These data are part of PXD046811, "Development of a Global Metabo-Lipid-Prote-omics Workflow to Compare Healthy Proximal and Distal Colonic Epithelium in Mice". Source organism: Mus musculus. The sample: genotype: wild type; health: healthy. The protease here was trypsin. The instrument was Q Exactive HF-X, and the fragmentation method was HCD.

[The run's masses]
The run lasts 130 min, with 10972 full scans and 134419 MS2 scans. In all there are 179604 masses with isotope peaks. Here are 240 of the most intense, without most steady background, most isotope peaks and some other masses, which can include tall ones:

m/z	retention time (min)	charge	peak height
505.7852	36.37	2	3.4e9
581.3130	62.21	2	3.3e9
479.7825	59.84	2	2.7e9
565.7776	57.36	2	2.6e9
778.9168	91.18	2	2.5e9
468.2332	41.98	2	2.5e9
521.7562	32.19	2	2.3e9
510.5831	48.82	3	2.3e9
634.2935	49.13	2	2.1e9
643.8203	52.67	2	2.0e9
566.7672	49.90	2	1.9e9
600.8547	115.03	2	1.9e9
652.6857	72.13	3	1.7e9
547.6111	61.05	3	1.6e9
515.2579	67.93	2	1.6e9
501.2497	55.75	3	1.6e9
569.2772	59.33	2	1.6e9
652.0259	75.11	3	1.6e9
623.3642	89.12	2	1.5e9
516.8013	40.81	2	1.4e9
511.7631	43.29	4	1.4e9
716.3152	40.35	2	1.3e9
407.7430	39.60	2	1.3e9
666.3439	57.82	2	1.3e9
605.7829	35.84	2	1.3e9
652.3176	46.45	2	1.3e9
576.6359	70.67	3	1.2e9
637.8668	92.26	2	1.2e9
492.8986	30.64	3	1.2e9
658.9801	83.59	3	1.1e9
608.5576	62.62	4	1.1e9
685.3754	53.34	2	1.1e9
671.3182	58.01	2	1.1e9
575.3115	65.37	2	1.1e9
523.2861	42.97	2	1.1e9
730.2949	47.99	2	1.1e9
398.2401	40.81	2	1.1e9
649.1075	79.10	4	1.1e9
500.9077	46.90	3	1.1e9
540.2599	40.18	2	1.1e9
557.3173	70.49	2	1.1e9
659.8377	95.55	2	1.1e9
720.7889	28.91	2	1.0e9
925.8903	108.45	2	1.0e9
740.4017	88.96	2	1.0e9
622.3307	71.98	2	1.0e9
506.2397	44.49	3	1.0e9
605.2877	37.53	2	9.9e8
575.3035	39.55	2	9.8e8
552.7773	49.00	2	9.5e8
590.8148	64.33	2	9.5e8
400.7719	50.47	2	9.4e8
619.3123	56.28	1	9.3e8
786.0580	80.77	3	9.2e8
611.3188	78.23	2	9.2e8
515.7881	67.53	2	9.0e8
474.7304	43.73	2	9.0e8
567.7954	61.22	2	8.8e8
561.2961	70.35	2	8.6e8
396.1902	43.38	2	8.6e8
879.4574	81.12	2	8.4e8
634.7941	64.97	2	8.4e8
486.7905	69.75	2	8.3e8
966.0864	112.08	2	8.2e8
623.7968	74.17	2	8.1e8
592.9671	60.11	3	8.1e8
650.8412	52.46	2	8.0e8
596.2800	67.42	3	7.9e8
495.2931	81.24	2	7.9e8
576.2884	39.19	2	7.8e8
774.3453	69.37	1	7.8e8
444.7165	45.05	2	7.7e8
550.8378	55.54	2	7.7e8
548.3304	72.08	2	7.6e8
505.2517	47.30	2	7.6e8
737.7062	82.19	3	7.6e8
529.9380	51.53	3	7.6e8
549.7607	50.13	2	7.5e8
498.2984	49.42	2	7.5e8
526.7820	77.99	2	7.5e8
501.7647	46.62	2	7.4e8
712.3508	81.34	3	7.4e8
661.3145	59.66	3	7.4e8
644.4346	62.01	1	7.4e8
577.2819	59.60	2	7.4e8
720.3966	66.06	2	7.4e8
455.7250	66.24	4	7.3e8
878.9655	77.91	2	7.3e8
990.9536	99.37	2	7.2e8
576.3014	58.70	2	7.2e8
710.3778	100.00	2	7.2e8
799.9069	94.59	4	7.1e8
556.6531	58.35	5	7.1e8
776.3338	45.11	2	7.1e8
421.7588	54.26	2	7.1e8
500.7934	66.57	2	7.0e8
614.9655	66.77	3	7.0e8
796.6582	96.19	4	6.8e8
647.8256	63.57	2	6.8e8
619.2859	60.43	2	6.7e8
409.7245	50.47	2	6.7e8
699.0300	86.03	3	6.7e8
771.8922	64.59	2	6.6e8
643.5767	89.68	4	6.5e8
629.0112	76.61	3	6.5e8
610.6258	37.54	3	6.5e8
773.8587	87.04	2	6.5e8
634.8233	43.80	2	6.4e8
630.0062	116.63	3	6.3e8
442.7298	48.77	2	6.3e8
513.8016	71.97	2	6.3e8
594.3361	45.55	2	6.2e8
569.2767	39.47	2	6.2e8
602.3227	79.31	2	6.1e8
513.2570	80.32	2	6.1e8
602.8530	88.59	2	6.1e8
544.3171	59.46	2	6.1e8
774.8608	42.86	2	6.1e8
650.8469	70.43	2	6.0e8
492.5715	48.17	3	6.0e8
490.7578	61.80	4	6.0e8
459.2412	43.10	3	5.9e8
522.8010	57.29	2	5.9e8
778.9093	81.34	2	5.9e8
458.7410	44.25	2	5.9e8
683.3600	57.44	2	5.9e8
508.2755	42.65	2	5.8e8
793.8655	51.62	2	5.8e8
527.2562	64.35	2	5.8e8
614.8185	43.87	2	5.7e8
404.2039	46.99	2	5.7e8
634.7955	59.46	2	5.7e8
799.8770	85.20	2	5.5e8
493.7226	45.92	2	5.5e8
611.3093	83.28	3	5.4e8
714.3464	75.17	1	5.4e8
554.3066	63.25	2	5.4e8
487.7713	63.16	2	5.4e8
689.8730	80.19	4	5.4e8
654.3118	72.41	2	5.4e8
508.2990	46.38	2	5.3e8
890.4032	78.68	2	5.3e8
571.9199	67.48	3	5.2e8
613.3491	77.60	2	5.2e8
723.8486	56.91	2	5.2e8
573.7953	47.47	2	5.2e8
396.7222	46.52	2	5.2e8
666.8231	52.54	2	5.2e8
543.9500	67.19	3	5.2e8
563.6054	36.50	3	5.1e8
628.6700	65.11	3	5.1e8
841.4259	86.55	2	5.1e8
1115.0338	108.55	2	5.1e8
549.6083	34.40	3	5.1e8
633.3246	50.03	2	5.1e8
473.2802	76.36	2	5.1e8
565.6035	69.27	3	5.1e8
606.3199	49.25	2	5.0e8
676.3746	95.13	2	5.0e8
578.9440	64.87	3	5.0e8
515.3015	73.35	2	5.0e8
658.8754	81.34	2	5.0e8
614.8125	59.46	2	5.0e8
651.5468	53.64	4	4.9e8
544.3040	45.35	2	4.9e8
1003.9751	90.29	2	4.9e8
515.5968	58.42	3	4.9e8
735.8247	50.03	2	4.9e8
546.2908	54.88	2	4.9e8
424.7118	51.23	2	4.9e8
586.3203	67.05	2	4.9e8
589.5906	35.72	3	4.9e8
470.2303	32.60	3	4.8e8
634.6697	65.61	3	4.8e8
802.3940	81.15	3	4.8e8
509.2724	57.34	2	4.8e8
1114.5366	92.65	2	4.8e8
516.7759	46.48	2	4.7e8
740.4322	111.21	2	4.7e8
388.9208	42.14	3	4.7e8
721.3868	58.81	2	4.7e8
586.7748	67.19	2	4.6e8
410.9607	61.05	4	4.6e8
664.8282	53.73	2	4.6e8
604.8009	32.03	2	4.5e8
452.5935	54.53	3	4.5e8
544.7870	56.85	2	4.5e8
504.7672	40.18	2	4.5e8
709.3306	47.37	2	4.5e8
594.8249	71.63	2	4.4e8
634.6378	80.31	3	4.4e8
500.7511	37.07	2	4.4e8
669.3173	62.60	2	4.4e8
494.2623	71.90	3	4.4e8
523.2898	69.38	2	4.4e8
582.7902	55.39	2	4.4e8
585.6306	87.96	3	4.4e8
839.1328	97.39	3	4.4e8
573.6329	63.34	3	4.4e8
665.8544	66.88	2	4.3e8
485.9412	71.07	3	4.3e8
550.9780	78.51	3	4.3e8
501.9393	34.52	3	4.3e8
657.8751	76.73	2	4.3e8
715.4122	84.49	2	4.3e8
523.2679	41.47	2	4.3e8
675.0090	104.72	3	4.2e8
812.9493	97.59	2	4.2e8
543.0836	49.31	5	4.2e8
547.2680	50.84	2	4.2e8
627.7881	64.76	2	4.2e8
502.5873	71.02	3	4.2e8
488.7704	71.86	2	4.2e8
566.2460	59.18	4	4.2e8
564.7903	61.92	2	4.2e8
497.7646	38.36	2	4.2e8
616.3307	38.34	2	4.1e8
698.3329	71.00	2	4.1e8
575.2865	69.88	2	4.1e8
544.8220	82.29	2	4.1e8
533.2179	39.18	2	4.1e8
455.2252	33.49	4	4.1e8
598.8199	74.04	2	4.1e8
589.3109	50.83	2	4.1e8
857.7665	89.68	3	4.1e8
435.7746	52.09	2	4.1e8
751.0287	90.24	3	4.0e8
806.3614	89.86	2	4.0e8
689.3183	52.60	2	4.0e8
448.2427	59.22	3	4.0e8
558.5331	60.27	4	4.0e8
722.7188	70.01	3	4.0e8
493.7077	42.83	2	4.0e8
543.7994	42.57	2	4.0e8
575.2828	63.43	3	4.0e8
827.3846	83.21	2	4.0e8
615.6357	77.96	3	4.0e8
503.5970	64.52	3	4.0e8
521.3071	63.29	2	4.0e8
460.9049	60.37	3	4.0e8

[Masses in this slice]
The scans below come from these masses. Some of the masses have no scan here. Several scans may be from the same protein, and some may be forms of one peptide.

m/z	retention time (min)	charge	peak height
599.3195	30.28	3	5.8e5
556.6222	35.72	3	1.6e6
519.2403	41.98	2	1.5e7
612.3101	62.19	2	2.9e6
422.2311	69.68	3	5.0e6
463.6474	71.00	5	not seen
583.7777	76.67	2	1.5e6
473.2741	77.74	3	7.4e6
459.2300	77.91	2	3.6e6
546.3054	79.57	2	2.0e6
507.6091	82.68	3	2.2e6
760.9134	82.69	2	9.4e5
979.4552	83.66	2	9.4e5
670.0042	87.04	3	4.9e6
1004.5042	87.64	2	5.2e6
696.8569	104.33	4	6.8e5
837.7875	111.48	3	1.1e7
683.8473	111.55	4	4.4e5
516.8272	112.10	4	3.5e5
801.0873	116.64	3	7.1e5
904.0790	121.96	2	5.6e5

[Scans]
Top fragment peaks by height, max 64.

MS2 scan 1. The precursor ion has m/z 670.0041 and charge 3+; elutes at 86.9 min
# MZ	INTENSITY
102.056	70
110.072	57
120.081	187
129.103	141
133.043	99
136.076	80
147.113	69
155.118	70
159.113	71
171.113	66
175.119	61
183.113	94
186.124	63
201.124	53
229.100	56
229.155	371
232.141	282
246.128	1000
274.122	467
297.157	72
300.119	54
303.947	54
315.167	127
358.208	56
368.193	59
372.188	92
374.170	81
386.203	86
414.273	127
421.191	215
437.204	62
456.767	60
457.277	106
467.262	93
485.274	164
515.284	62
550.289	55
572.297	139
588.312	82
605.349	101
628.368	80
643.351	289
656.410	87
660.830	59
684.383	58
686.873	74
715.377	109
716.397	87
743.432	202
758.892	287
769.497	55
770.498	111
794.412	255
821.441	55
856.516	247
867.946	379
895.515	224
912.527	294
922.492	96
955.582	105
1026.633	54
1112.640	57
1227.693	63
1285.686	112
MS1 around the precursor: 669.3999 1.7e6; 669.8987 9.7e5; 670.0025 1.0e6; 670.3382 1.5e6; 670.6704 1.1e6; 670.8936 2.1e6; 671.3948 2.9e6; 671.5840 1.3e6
Sequences that fit: {"C(cam)LFASGSPFEPVKLQDGR": 0.99}
From: NAD-dependent malic enzyme, mitochondrial (Me2, Q99KE1)
Ion assignments:
* 175.119 = y1
* 232.141 = y2
* 588.312 = y5
* 912.527 = y8
* 456.767 = y8 2+
* 1285.686 = y11
* 643.351 = y11 2+
* 715.377 = y13 2+
* 758.892 = y14 2+
* 794.412 = y15 2+
* 867.946 = y16 2+
* 274.122 = b2
* 421.191 = b3
* 133.043 = a1
* 246.128 = a2
* 374.170 = internal PFE
* 102.056 = imm(E)
* 120.081 = imm(F)
Probable second peptide in the scan: LGGSAVISLEGKPL (2+), giving b2 171.113, y2 229.155, b4 315.167, b5 386.203, y4 414.273, b6 485.274, y7 743.432, y8 856.516, y9 955.582, b12 1112.640, y13 1227.693

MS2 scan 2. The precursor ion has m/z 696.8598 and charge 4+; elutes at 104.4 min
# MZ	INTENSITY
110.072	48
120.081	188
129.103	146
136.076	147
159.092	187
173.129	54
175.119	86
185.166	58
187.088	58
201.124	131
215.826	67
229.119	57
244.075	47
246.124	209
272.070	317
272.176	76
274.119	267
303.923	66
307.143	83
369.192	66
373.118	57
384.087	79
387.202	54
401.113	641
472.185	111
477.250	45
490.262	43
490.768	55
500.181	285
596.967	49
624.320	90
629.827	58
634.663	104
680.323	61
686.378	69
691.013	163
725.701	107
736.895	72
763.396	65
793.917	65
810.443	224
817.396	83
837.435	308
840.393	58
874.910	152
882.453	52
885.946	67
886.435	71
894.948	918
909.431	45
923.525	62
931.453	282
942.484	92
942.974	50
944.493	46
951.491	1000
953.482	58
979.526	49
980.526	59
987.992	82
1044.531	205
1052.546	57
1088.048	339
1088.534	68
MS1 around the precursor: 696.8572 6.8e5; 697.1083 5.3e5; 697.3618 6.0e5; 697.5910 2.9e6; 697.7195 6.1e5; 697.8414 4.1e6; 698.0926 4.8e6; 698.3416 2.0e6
Sequences that fit: {"DLKPENILLDC(cam)QGHVVLTDFGLC(cam)K": 0.99}
From: Serine/threonine-protein kinase Sgk2 (Sgk2, Q9QZS5)
Ion assignments:
* 307.143 = y2
* 477.250 = y4
* 624.320 = y5
* 840.393 = y7
* 953.482 = y8
* 1052.546 = y9
* 874.910 = y15 2+
* 931.453 = y16 2+
* 987.992 = y17 2+
* 1044.531 = y18 2+
* 229.119 = b2
* 810.443 = b7
* 923.525 = b8
* 817.396 = b14 2+
* 129.103 = y1-H2O
* 680.323 = b6-NH3
* 201.124 = a2
* 110.072 = imm(H)
* 120.081 = imm(F)

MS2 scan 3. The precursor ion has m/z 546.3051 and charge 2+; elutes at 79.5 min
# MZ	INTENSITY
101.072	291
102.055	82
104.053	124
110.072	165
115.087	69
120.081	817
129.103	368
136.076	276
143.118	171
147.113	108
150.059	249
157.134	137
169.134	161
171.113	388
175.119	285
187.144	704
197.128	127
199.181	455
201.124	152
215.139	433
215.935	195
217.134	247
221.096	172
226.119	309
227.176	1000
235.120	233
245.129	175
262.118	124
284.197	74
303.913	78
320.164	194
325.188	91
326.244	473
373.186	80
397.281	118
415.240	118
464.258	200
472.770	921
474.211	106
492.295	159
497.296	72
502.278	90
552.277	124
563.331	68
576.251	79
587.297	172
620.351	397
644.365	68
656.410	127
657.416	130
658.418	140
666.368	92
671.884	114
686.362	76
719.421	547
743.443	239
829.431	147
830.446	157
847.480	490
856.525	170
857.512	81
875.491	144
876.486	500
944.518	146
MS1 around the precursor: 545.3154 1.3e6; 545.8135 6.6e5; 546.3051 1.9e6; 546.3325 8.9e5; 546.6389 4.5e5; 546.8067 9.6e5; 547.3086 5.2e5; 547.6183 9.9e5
Sequences that fit: {"FPQVQAFVR": 0.99}
From: Selenoprotein F (Selenof, Q9ERR7)
Ion assignments:
* 175.119 = y1
* 492.295 = y4
* 620.351 = y5
* 719.421 = y6
* 847.480 = y7
* 472.770 = y8 2+
* 245.129 = b2
* 373.186 = b3
* 830.446 = y7-NH3
* 464.258 = y8-NH3 2+
* 217.134 = a2
* 325.188 = internal PQV
* 101.072 = imm(Q)
* 120.081 = imm(F)

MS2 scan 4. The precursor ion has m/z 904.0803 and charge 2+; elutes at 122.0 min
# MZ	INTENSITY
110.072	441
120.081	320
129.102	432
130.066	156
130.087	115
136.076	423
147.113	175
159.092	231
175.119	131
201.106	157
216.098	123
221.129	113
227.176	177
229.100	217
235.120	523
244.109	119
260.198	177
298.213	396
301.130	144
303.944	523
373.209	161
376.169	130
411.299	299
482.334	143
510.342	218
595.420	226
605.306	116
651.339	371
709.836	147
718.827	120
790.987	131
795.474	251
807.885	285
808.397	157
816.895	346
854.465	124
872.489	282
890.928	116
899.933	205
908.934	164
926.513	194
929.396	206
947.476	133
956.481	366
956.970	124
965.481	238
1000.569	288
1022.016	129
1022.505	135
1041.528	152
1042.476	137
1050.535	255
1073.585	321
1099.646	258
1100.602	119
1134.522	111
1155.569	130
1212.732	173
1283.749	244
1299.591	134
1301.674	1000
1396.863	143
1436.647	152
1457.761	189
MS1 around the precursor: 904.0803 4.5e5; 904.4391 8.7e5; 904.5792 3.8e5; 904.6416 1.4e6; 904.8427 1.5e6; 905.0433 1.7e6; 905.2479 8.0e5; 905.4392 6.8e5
Sequences that fit: {"LLALLALVKPEVWTLK": 0.98}
From: Proteasome activator complex subunit 2 (Psme2, P97372)
Ion assignments:
* 147.113 = y1
* 260.198 = y2
* 872.489 = y7
* 1000.569 = y8
* 1099.646 = y9
* 1212.732 = y10
* 1396.863 = y12
* 790.987 = y14 2+
* 227.176 = b2
* 298.213 = b3
* 411.299 = b4
* 595.420 = b6
* 129.102 = y1-H2O
* 130.087 = y1-NH3
* 854.465 = y7-H2O
* 159.092 = imm(W)

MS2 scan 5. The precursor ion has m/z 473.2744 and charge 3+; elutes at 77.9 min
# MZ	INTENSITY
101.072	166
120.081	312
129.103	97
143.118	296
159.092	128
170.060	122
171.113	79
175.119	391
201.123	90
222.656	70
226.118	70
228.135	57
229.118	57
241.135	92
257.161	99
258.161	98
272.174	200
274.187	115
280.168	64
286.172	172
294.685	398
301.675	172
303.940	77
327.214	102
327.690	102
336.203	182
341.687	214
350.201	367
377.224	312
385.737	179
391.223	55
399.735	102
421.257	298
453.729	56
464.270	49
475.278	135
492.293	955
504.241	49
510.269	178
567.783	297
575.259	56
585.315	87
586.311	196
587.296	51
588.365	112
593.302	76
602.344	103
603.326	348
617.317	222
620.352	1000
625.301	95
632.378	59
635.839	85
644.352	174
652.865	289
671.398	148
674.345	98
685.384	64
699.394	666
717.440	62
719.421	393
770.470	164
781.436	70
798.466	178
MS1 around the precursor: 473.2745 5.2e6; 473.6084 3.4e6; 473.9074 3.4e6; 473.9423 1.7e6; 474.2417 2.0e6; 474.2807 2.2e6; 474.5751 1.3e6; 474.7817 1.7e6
Relative to scan 3, this peptide measures about 326.21 Da heavier. Recurring here: scan 3's y1, y4, y5 and y6. Shifted by that mass: scan 3's b3 to 699.394 (b6 here).
Sequences that fit: {"LGRFPQVQAFVR": 0.99}
From: Selenoprotein F (Selenof, Q9ERR7)
Ion assignments:
* 175.119 = y1
* 274.187 = y2
* 421.257 = y3
* 492.293 = y4
* 620.352 = y5
* 719.421 = y6
* 652.865 = y11 2+
* 171.113 = b2
* 327.214 = b3
* 286.172 = b5 2+
* 699.394 = b6
* 350.201 = b6 2+
* 798.466 = b7
* 399.735 = b7 2+
* 257.161 = y2-NH3
* 603.326 = y5-NH3
* 644.352 = y11-NH3 2+
* 341.687 = b6-NH3 2+
* 781.436 = b7-NH3
* 391.223 = b7-NH3 2+
* 143.118 = a2
* 671.398 = a6
* 770.470 = a7
* 226.118 = internal PQ
* 228.135 = internal QV
* 101.072 = imm(Q)
* 120.081 = imm(F)

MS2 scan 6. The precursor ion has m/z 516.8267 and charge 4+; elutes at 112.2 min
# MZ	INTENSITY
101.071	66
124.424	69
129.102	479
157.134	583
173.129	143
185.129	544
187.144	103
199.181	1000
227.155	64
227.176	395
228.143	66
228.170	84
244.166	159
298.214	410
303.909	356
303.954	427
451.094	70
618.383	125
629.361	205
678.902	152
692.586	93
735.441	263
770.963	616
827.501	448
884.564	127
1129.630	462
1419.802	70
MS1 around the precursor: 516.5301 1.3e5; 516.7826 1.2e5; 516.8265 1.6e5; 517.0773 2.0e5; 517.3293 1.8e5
Against scan 4, the neutral mass is about 257.13 Da heavier. The peaks in common include scan 4's b2 and b3. Moved by the same mass: scan 4's y7 to 1129.630 (y9 here).
Sequences that fit: {"LLALLALVKPEVWTLKEK": 0.99}
From: Proteasome activator complex subunit 2 (Psme2, P97372)
Ion assignments:
* 618.383 = y5
* 1129.630 = y9
* 629.361 = y10 2+
* 678.902 = y11 2+
* 735.441 = y12 2+
* 770.963 = y13 2+
* 827.501 = y14 2+
* 227.176 = b2
* 298.214 = b3
* 129.102 = y1-H2O
* 199.181 = a2
* 157.134 = internal LA-CO
* 185.129 = internal LA
* 228.170 = internal VK

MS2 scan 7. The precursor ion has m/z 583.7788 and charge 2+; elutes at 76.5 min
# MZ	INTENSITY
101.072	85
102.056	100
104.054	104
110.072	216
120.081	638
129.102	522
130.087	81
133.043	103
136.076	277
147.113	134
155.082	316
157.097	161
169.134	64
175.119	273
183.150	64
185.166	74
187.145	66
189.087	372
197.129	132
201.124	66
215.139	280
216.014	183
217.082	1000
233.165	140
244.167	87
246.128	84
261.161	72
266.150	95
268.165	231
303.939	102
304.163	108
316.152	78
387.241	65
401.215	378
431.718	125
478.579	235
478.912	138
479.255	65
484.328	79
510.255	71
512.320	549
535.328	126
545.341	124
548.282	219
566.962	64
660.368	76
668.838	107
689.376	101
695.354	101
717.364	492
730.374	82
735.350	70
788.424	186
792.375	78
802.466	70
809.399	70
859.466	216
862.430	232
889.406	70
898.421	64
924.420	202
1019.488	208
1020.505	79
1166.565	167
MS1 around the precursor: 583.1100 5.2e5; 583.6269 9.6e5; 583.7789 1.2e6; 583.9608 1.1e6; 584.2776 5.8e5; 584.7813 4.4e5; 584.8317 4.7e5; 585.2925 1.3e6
Sequences that fit: {"EIDNFFPER": 0.99}
From: Protein phosphatase Slingshot homolog 3 (Ssh3, Q8K330)
Ion assignments:
* 175.119 = y1
* 304.163 = y2
* 401.215 = y3
* 548.282 = y4
* 695.354 = y5
* 809.399 = y6
* 924.420 = y7
* 792.375 = y6-NH3
* 1019.488 = y8-H2O
* 510.255 = y8-H2O 2+
* 102.056 = a1
* 215.139 = a2
* 120.081 = imm(F)

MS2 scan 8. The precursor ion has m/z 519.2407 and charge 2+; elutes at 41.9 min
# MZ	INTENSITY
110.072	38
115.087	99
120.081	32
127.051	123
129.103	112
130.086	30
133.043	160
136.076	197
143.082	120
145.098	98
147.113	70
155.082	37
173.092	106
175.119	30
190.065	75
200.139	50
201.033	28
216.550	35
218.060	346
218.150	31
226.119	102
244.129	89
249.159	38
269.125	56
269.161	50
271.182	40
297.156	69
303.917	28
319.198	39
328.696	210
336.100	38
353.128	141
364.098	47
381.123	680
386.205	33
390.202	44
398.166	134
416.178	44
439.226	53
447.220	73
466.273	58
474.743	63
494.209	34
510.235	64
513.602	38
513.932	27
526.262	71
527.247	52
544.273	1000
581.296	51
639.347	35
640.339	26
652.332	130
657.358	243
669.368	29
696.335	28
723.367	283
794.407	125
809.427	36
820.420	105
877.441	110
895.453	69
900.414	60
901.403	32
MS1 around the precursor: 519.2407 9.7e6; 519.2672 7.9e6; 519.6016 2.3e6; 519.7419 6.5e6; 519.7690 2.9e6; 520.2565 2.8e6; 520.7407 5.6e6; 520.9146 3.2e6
Sequences that fit: {"C(cam)GYLPGNEK": 0.99}
From: Proteasome activator complex subunit 2 (Psme2, P97372)
Ion assignments:
* 147.113 = y1
* 390.202 = y3
* 447.220 = y4
* 544.273 = y5
* 657.358 = y6
* 820.420 = y7
* 877.441 = y8
* 439.226 = y8 2+
* 218.060 = b2
* 381.123 = b3
* 494.209 = b4
* 129.103 = y1-H2O
* 130.086 = y1-NH3
* 526.262 = y5-H2O
* 527.247 = y5-NH3
* 639.347 = y6-H2O
* 133.043 = a1
* 190.065 = a2
* 353.128 = a3
* 510.235 = parent-H2O 2+
* 155.082 = internal PG
* 269.125 = internal PGN
* 398.166 = internal PGNE
* 136.076 = imm(Y)

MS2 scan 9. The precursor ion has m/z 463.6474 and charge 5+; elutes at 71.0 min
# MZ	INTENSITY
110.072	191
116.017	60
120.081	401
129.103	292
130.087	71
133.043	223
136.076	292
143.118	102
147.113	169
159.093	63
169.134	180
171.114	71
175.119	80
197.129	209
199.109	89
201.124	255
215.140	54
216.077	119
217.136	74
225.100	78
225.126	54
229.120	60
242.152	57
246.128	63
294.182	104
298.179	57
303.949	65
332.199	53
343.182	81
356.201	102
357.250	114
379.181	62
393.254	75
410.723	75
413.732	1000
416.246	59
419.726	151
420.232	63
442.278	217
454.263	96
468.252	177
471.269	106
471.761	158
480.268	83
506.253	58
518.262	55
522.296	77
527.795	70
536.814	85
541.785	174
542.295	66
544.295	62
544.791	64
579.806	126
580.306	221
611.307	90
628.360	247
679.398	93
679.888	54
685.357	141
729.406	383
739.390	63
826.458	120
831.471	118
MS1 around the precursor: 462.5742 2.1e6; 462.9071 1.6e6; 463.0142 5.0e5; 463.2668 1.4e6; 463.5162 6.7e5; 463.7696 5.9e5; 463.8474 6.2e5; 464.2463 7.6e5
Sequences that fit: {"HSIGDTKVPFC(cam)LQSC(cam)VKPLK": 0.90}
From: Glutaminase kidney isoform, mitochondrial (Gls, D3Z7P3)
Ion assignments:
* 147.113 = y1
* 357.250 = y3
* 831.471 = y7
* 416.246 = y7 2+
* 480.268 = y8 2+
* 536.814 = y9 2+
* 225.100 = b2
* 419.726 = b8 2+
* 468.252 = b9 2+
* 541.785 = b10 2+
* 129.103 = y1-H2O
* 130.087 = y1-NH3
* 471.269 = y8-H2O 2+
* 471.761 = y8-NH3 2+
* 410.723 = b8-H2O 2+
* 110.072 = imm(H)
* 120.081 = imm(F)
* 133.043 = imm(C(cam))

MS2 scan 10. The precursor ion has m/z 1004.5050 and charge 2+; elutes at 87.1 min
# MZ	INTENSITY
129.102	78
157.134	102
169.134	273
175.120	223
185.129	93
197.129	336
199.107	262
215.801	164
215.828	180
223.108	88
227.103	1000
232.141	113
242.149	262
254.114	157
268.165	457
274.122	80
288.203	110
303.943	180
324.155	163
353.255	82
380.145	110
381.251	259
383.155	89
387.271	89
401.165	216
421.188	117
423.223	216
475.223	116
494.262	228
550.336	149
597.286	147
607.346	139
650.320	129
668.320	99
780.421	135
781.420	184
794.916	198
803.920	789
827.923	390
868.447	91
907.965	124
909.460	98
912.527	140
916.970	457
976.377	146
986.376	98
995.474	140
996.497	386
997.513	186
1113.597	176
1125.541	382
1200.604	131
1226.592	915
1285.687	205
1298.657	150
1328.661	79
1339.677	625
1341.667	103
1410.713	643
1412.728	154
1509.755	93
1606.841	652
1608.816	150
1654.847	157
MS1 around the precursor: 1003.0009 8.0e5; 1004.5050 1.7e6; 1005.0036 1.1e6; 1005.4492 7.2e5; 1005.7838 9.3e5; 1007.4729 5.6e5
Same neutral mass as scan 1, in a different charge state and at about the same time. Shared peaks include that scan's b2, b3, y1, y2, y8 and y11.
Sequences that fit: {"C(cam)LFASGSPFEPVKLQDGR": 0.85}
From: NAD-dependent malic enzyme, mitochondrial (Me2, Q99KE1)
Ion assignments:
* 175.120 = y1
* 232.141 = y2
* 475.223 = y4
* 912.527 = y8
* 1285.687 = y11
* 274.122 = b2
* 421.188 = b3
* 1412.728 = y13-NH3

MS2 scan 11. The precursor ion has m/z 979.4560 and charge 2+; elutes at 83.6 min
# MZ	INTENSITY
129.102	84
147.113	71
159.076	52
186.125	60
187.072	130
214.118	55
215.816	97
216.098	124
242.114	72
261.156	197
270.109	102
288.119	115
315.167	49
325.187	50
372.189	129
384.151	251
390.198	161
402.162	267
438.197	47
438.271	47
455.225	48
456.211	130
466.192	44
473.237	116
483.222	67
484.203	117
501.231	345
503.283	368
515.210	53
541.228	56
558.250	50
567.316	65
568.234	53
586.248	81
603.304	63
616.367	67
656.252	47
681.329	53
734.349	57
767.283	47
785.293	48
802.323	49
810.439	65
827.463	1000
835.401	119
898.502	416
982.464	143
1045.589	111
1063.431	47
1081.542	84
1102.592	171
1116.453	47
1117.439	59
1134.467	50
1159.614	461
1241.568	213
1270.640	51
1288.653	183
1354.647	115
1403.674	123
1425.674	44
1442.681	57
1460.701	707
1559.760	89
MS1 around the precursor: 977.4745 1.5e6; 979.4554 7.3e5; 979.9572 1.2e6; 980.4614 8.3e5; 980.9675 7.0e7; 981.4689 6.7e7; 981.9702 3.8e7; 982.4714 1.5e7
Sequences that fit: {"GTTEGSAIC(cam)VFTMNDVQK": 0.90}
From: Semaphorin-4B (Sema4b, Q62179)
Ion assignments:
* 147.113 = y1
* 603.304 = y5
* 734.349 = y6
* 835.401 = y7
* 982.464 = y8
* 1081.542 = y9
* 1241.568 = y10
* 1354.647 = y11
* 1425.674 = y12
* 159.076 = b2
* 129.102 = y1-H2O
* 242.114 = b3-H2O
* 515.210 = b6-H2O
* 586.248 = b7-H2O

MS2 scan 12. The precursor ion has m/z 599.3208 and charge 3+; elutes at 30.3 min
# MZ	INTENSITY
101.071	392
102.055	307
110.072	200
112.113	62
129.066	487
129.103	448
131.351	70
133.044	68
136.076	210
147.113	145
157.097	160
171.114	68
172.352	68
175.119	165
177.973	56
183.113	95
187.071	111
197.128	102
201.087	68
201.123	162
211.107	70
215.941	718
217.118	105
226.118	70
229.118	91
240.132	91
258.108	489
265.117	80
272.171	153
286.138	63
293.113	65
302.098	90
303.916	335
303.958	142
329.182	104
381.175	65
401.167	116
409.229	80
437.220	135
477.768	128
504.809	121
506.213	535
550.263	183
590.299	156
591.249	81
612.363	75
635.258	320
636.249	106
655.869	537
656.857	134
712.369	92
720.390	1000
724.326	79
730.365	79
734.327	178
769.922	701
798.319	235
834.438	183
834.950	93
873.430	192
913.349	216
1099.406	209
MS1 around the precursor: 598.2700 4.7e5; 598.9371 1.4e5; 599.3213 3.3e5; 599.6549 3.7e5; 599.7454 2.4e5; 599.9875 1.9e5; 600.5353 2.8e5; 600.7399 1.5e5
Sequences that fit: {"GAEVESSQPLRNPQRK": 0.90}
From: Cation-independent mannose-6-phosphate receptor (Igf2r, Q07113)
Ion assignments:
* 147.113 = y1
* 504.809 = y8 2+
* 655.869 = y11 2+
* 720.390 = y12 2+
* 769.922 = y13 2+
* 834.438 = y14 2+
* 129.066 = b2
* 258.108 = b3
* 129.103 = y1-H2O
* 101.071 = a2
* 102.055 = imm(E)
Probable second peptide in the scan: VGEDYEGGGC(cam)R (2+), giving b2 157.097, y1 175.119, b3 286.138, b4 401.167, y5 506.213, y6 635.258, y7 798.319, y8 913.349, y10 1099.406

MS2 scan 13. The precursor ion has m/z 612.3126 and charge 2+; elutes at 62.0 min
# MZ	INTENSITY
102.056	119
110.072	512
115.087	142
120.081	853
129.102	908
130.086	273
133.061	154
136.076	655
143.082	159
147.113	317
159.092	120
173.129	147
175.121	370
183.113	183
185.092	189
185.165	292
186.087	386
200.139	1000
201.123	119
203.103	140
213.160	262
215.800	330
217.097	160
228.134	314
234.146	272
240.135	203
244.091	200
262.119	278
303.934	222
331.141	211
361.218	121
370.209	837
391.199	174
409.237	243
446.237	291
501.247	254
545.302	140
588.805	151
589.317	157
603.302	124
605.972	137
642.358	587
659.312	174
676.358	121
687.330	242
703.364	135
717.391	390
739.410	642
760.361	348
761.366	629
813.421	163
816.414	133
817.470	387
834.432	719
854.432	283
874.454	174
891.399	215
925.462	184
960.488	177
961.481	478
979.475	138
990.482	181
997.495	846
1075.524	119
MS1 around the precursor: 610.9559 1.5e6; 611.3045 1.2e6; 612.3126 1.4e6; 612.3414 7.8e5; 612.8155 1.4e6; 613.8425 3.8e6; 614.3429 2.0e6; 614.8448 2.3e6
Sequences that fit: {"RGTADWFGVSK": 0.90}
From: Inactive rhomboid protein 1 (Rhbdf1, Q6PIX5)
Ion assignments:
* 147.113 = y1
* 234.146 = y2
* 501.247 = b5
* 687.330 = b6
* 891.399 = b8
* 990.482 = b9
* 129.102 = y1-H2O
* 130.086 = y1-NH3
* 603.302 = parent-H2O 2+
* 120.081 = imm(F)
* 159.092 = imm(W)

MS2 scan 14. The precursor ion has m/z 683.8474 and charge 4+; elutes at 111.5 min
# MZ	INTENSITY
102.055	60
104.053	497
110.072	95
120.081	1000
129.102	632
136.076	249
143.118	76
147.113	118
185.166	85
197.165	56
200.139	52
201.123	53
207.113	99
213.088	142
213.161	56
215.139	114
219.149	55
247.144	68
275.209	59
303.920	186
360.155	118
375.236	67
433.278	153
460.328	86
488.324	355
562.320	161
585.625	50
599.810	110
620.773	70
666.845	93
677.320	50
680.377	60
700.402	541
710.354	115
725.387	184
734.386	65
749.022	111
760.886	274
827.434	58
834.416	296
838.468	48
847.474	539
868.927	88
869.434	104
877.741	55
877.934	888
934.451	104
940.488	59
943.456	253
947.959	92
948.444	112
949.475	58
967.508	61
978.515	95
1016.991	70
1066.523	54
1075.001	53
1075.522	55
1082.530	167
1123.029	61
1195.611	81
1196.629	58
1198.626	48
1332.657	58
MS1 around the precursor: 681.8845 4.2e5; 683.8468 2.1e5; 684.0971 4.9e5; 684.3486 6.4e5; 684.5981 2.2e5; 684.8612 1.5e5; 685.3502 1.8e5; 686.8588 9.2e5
Sequences that fit: {"KFVIPDFMSFTSHIDELYESAKK": 0.99}
From: Glutaminase kidney isoform, mitochondrial (Gls, D3Z7P3)
Ion assignments:
* 147.113 = y1
* 275.209 = y2
* 433.278 = y4
* 562.320 = y5
* 725.387 = y6
* 838.468 = y7
* 967.508 = y8
* 1082.530 = y9
* 1195.611 = y10
* 666.845 = y11 2+
* 710.354 = y12 2+
* 760.886 = y13 2+
* 834.416 = y14 2+
* 877.934 = y15 2+
* 585.625 = y15 3+
* 943.456 = y16 2+
* 1016.991 = y17 2+
* 1123.029 = y19 2+
* 749.022 = y19 3+
* 375.236 = b3
* 488.324 = b4
* 700.402 = b6
* 847.474 = b7
* 978.515 = b8
* 947.959 = b16 2+
* 129.102 = y1-H2O
* 868.927 = y15-H2O 2+
* 934.451 = y16-H2O 2+
* 460.328 = a4
* 185.166 = internal VI-CO
* 200.139 = internal AK
* 213.088 = internal PD
* 213.161 = internal VI
* 219.149 = internal FV-CO
* 247.144 = internal FV
* 360.155 = internal PDF
* 102.055 = imm(E)
* 104.053 = imm(M)
* 110.072 = imm(H)
* 120.081 = imm(F)
* 136.076 = imm(Y)
* 869.434 = y15-H2O 2+ isotope

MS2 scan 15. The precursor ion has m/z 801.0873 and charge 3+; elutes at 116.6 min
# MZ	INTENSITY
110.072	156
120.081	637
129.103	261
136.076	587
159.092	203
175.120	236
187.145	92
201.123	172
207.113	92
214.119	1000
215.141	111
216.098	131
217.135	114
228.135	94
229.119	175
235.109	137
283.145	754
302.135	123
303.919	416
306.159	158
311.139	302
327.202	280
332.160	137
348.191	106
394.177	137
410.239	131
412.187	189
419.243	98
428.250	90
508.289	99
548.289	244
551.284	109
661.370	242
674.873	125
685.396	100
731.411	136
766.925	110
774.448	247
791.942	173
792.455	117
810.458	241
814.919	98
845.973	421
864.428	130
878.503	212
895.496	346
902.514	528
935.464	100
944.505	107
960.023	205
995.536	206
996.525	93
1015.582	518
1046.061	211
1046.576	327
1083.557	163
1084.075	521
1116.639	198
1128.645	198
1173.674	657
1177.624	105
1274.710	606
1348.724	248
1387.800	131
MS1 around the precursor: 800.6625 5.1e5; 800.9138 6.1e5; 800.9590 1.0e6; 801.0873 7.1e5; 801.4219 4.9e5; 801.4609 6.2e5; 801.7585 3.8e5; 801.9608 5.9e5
Sequences that fit: {"FYTAEVASAIGYLHSLNIIYR": 0.99}
From: Serine/threonine-protein kinase Sgk2 (Sgk2, Q9QZS5)
Ion assignments:
* 175.120 = y1
* 878.503 = y7
* 1015.582 = y8
* 508.289 = y8 2+
* 1128.645 = y9
* 1348.724 = y11
* 674.873 = y11 2+
* 731.411 = y12 2+
* 766.925 = y13 2+
* 810.458 = y14 2+
* 845.973 = y15 2+
* 895.496 = y16 2+
* 960.023 = y17 2+
* 995.536 = y18 2+
* 1046.061 = y19 2+
* 311.139 = b2
* 412.187 = b3
* 661.370 = y5-NH3
* 774.448 = y6-NH3
* 1274.710 = y10-NH3
* 394.177 = b3-H2O
* 283.145 = a2
* 201.123 = internal SL
* 228.135 = internal LN
* 229.119 = internal EV
* 302.135 = internal TAE
* 110.072 = imm(H)
* 120.081 = imm(F)
* 136.076 = imm(Y)
Probable second peptide in the scan: VNLTGTIQLLEIMR (2+), giving b2 214.119, y2 306.159, b3 327.202, y3 419.243, b4 428.250, y4 548.289, y7 902.514, y9 1116.639, y10 1173.674, y12 1387.800

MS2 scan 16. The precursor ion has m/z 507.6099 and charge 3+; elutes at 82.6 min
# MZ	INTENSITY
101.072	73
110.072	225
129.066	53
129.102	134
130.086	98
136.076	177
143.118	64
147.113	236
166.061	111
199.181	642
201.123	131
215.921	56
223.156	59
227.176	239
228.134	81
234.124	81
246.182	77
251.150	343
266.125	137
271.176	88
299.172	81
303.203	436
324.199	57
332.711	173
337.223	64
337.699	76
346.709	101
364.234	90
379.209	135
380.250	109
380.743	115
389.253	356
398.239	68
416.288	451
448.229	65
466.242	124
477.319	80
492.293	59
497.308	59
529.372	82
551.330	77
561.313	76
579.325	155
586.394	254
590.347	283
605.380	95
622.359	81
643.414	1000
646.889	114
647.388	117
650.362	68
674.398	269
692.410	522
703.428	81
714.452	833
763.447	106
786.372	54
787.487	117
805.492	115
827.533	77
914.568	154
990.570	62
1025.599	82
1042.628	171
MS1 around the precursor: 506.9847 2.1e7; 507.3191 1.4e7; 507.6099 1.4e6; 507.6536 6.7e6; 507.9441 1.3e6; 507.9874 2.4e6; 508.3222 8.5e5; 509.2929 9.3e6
Sequences that fit: {"LHSLLGDYYQAIK": 0.90}
From: Eukaryotic translation initiation factor 3 subunit L (Eif3l, Q8QZY1)
Ion assignments:
* 147.113 = y1
* 622.359 = y5
* 251.150 = b2
* 129.102 = y1-H2O
* 130.086 = y1-NH3
* 223.156 = a2
* 101.072 = imm(Q)
* 110.072 = imm(H)
* 136.076 = imm(Y)
Probable second peptide in the scan: LLIHQSLAGGIIGVK (3+), giving b2 227.176, y2 246.182, y3 303.203, y4 416.288, b4 477.319, y5 529.372, y6 586.394, b5 605.380, y7 643.414, b6 692.410, y8 714.452, b7 805.492, y9 827.533, y10 914.568, b10 990.570, y11 1042.628

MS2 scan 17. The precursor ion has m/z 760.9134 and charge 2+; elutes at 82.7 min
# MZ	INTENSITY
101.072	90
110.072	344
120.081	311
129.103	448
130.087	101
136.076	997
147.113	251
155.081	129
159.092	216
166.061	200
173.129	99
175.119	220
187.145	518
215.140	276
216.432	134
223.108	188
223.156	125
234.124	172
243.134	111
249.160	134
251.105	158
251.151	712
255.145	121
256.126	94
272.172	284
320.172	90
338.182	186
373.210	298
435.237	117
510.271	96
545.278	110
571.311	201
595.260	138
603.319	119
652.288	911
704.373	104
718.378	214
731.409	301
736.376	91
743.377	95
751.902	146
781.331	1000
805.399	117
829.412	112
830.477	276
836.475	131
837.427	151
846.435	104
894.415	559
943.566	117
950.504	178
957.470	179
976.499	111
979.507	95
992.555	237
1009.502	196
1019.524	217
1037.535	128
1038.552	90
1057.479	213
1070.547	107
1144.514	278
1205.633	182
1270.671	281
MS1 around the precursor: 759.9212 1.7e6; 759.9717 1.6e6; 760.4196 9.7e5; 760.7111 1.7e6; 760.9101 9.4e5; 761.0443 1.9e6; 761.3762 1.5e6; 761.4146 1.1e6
Sequences that fit: {"LHSLLGDYYQAIK": 0.99}
From: Eukaryotic translation initiation factor 3 subunit L (Eif3l, Q8QZY1)
Ion assignments:
* 147.113 = y1
* 957.470 = y8
* 1070.547 = y9
* 1270.671 = y11
* 704.373 = y12 2+
* 251.151 = b2
* 338.182 = b3
* 129.103 = y1-H2O
* 130.087 = y1-NH3
* 320.172 = b3-H2O
* 223.156 = a2
* 751.902 = parent-H2O 2+
* 101.072 = imm(Q)
* 110.072 = imm(H)
* 136.076 = imm(Y)
Probable second peptide in the scan: TLNGIHSNISVSYLEGC(cam)YPR (3+), giving y1 175.119, b2 215.140, y2 272.172, y3 435.237, y5 652.288, y6 781.331, b8 837.427, y7 894.415, b9 950.504, b10 1037.535, y8 1057.479, y9 1144.514

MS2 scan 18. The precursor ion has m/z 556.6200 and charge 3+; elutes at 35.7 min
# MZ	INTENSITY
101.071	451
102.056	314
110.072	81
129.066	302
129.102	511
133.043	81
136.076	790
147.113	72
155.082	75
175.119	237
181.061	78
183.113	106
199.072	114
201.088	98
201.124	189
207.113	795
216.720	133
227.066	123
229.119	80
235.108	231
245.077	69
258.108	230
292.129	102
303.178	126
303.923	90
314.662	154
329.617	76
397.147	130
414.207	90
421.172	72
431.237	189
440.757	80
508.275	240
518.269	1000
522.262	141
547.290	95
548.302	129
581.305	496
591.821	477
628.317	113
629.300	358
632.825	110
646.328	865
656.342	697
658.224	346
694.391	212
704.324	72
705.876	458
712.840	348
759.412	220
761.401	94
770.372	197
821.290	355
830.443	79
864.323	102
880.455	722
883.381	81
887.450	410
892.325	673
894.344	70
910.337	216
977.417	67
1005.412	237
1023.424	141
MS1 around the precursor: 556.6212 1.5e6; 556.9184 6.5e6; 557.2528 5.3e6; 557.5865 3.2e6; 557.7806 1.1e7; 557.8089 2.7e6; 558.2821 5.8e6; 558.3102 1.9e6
Relative to scan 12, this peptide measures about 128.10 Da lighter. The peaks in common include scan 12's b2 and b3. Moved by the same mass, divided by the ion's charge: scan 12's y8 2+ to 440.757 (y7 2+ here), y11 2+ to 591.821 (y10 2+ here), y12 2+ to 656.342 (y11 2+ here), y13 2+ to 705.876 (y12 2+ here).
Sequences that fit: {"GAEVESSQPLRNPQR": 0.99}
From: Cation-independent mannose-6-phosphate receptor (Igf2r, Q07113)
Ion assignments:
* 175.119 = y1
* 303.178 = y2
* 440.757 = y7 2+
* 548.302 = y9 2+
* 591.821 = y10 2+
* 656.342 = y11 2+
* 705.876 = y12 2+
* 129.066 = b2
* 258.108 = b3
* 101.071 = a2
* 102.056 = imm(E)
Probable second peptide in the scan: EDC(cam)DRYALQSQQR (3+), giving b2 245.077, y3 431.237, y4 518.269, y5 646.328, y6 759.412, y7 830.443, b7 910.337, b8 1023.424

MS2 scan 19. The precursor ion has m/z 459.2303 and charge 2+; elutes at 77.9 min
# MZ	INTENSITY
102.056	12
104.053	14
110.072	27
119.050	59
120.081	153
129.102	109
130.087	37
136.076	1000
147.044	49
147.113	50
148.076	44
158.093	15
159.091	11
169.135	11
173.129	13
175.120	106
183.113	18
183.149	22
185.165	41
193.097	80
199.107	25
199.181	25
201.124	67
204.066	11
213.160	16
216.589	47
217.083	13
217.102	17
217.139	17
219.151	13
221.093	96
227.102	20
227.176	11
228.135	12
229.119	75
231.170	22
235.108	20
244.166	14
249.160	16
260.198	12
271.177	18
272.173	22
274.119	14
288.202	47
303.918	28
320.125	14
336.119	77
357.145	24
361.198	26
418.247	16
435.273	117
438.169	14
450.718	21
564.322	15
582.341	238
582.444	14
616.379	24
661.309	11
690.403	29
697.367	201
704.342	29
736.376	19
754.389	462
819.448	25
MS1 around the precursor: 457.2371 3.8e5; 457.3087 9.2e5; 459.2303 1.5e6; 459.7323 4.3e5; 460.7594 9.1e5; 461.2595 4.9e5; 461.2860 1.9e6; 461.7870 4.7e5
Sequences that fit: {"YGDFFIR": 0.99}
From: Eukaryotic translation initiation factor 3 subunit L (Eif3l, Q8QZY1)
Ion assignments:
* 175.120 = y1
* 288.202 = y2
* 435.273 = y3
* 582.341 = y4
* 697.367 = y5
* 754.389 = y6
* 221.093 = b2
* 336.119 = b3
* 158.093 = y1-NH3
* 271.177 = y2-NH3
* 418.247 = y3-NH3
* 736.376 = y6-H2O
* 193.097 = a2
* 450.718 = parent-NH3 2+
* 320.125 = internal GDF
* 120.081 = imm(F)
* 136.076 = imm(Y)

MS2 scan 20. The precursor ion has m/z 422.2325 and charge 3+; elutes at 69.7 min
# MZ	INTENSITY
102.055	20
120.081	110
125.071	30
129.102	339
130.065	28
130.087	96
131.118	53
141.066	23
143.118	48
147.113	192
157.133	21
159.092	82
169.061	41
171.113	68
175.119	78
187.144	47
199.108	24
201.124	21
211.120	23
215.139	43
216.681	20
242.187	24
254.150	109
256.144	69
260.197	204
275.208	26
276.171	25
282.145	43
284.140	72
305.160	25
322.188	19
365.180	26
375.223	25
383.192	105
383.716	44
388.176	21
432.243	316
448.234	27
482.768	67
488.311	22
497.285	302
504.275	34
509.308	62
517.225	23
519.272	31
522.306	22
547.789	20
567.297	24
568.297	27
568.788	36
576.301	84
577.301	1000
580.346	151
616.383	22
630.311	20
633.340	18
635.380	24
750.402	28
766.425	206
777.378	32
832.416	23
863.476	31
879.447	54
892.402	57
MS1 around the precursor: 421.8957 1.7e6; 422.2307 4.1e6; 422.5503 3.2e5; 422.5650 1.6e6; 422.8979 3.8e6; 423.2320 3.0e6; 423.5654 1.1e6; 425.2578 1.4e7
Sequences that fit: {"LGSKEDFLDIK": 0.99}
From: Serine/threonine-protein kinase Sgk2 (Sgk2, Q9QZS5)
Ion assignments:
* 147.113 = y1
* 260.197 = y2
* 375.223 = y3
* 488.311 = y4
* 635.380 = y5
* 750.402 = y6
* 879.447 = y7
* 504.275 = y8 2+
* 547.789 = y9 2+
* 576.301 = y10 2+
* 171.113 = b2
* 630.311 = b6
* 777.378 = b7
* 129.102 = y1-H2O
* 130.087 = y1-NH3
* 242.187 = y2-H2O
* 567.297 = y10-H2O 2+
* 143.118 = a2
* 102.055 = imm(E)
* 120.081 = imm(F)

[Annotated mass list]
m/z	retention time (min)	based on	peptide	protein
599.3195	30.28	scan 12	GAEVESSQPLRNPQRK	Igf2r
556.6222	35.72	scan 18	GAEVESSQPLRNPQR	Igf2r
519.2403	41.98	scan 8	C(cam)GYLPGNEK	Psme2
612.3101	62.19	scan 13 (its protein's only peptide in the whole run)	RGTADWFGVSK	Rhbdf1 (rests on one peptide)
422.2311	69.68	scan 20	LGSKEDFLDIK	Sgk2
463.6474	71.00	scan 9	HSIGDTKVPFC(cam)LQSC(cam)VKPLK	Gls
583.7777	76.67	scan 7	EIDNFFPER	Ssh3
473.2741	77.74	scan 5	LGRFPQVQAFVR	Selenof
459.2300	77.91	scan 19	YGDFFIR	Eif3l
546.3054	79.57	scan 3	FPQVQAFVR	Selenof
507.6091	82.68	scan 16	LHSLLGDYYQAIK	Eif3l
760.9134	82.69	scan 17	LHSLLGDYYQAIK	Eif3l
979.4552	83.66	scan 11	GTTEGSAIC(cam)VFTMNDVQK	Sema4b
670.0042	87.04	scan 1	C(cam)LFASGSPFEPVKLQDGR	Me2
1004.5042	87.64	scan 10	C(cam)LFASGSPFEPVKLQDGR	Me2
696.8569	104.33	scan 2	DLKPENILLDC(cam)QGHVVLTDFGLC(cam)K	Sgk2
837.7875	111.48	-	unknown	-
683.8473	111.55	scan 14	KFVIPDFMSFTSHIDELYESAKK	Gls
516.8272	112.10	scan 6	LLALLALVKPEVWTLKEK	Psme2
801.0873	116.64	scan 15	FYTAEVASAIGYLHSLNIIYR	Sgk2
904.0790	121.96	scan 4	LLALLALVKPEVWTLK	Psme2

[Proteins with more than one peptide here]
- Scans 2, 15 and 20: 3 peptides of Serine/threonine-protein kinase Sgk2 (Sgk2, Q9QZS5). These scans cover residues 138-182 and 277-287 of its 367 residues.
- Scans 3 and 5: 2 peptides of Selenoprotein F (Selenof, Q9ERR7). These scans cover residues 95-106 of its 162 residues.
- Scans 4, 6 and 8: 3 peptides of Proteasome activator complex subunit 2 (Psme2, P97372). These scans cover residues 91-117 of its 239 residues.
- Scans 9 and 14: 2 peptides of Glutaminase kidney isoform, mitochondrial (Gls, D3Z7P3). These scans cover residues 223-245 and 278-297 of its 674 residues.
- Scans 12 and 18: 2 peptides of Cation-independent mannose-6-phosphate receptor (Igf2r, Q07113). These scans cover residues 2418-2433 of its 2483 residues.
- Scans 16, 17 and 19: 2 peptides of Eukaryotic translation initiation factor 3 subunit L (Eif3l, Q8QZY1). These scans cover residues 280-292 and 539-545 of its 564 residues.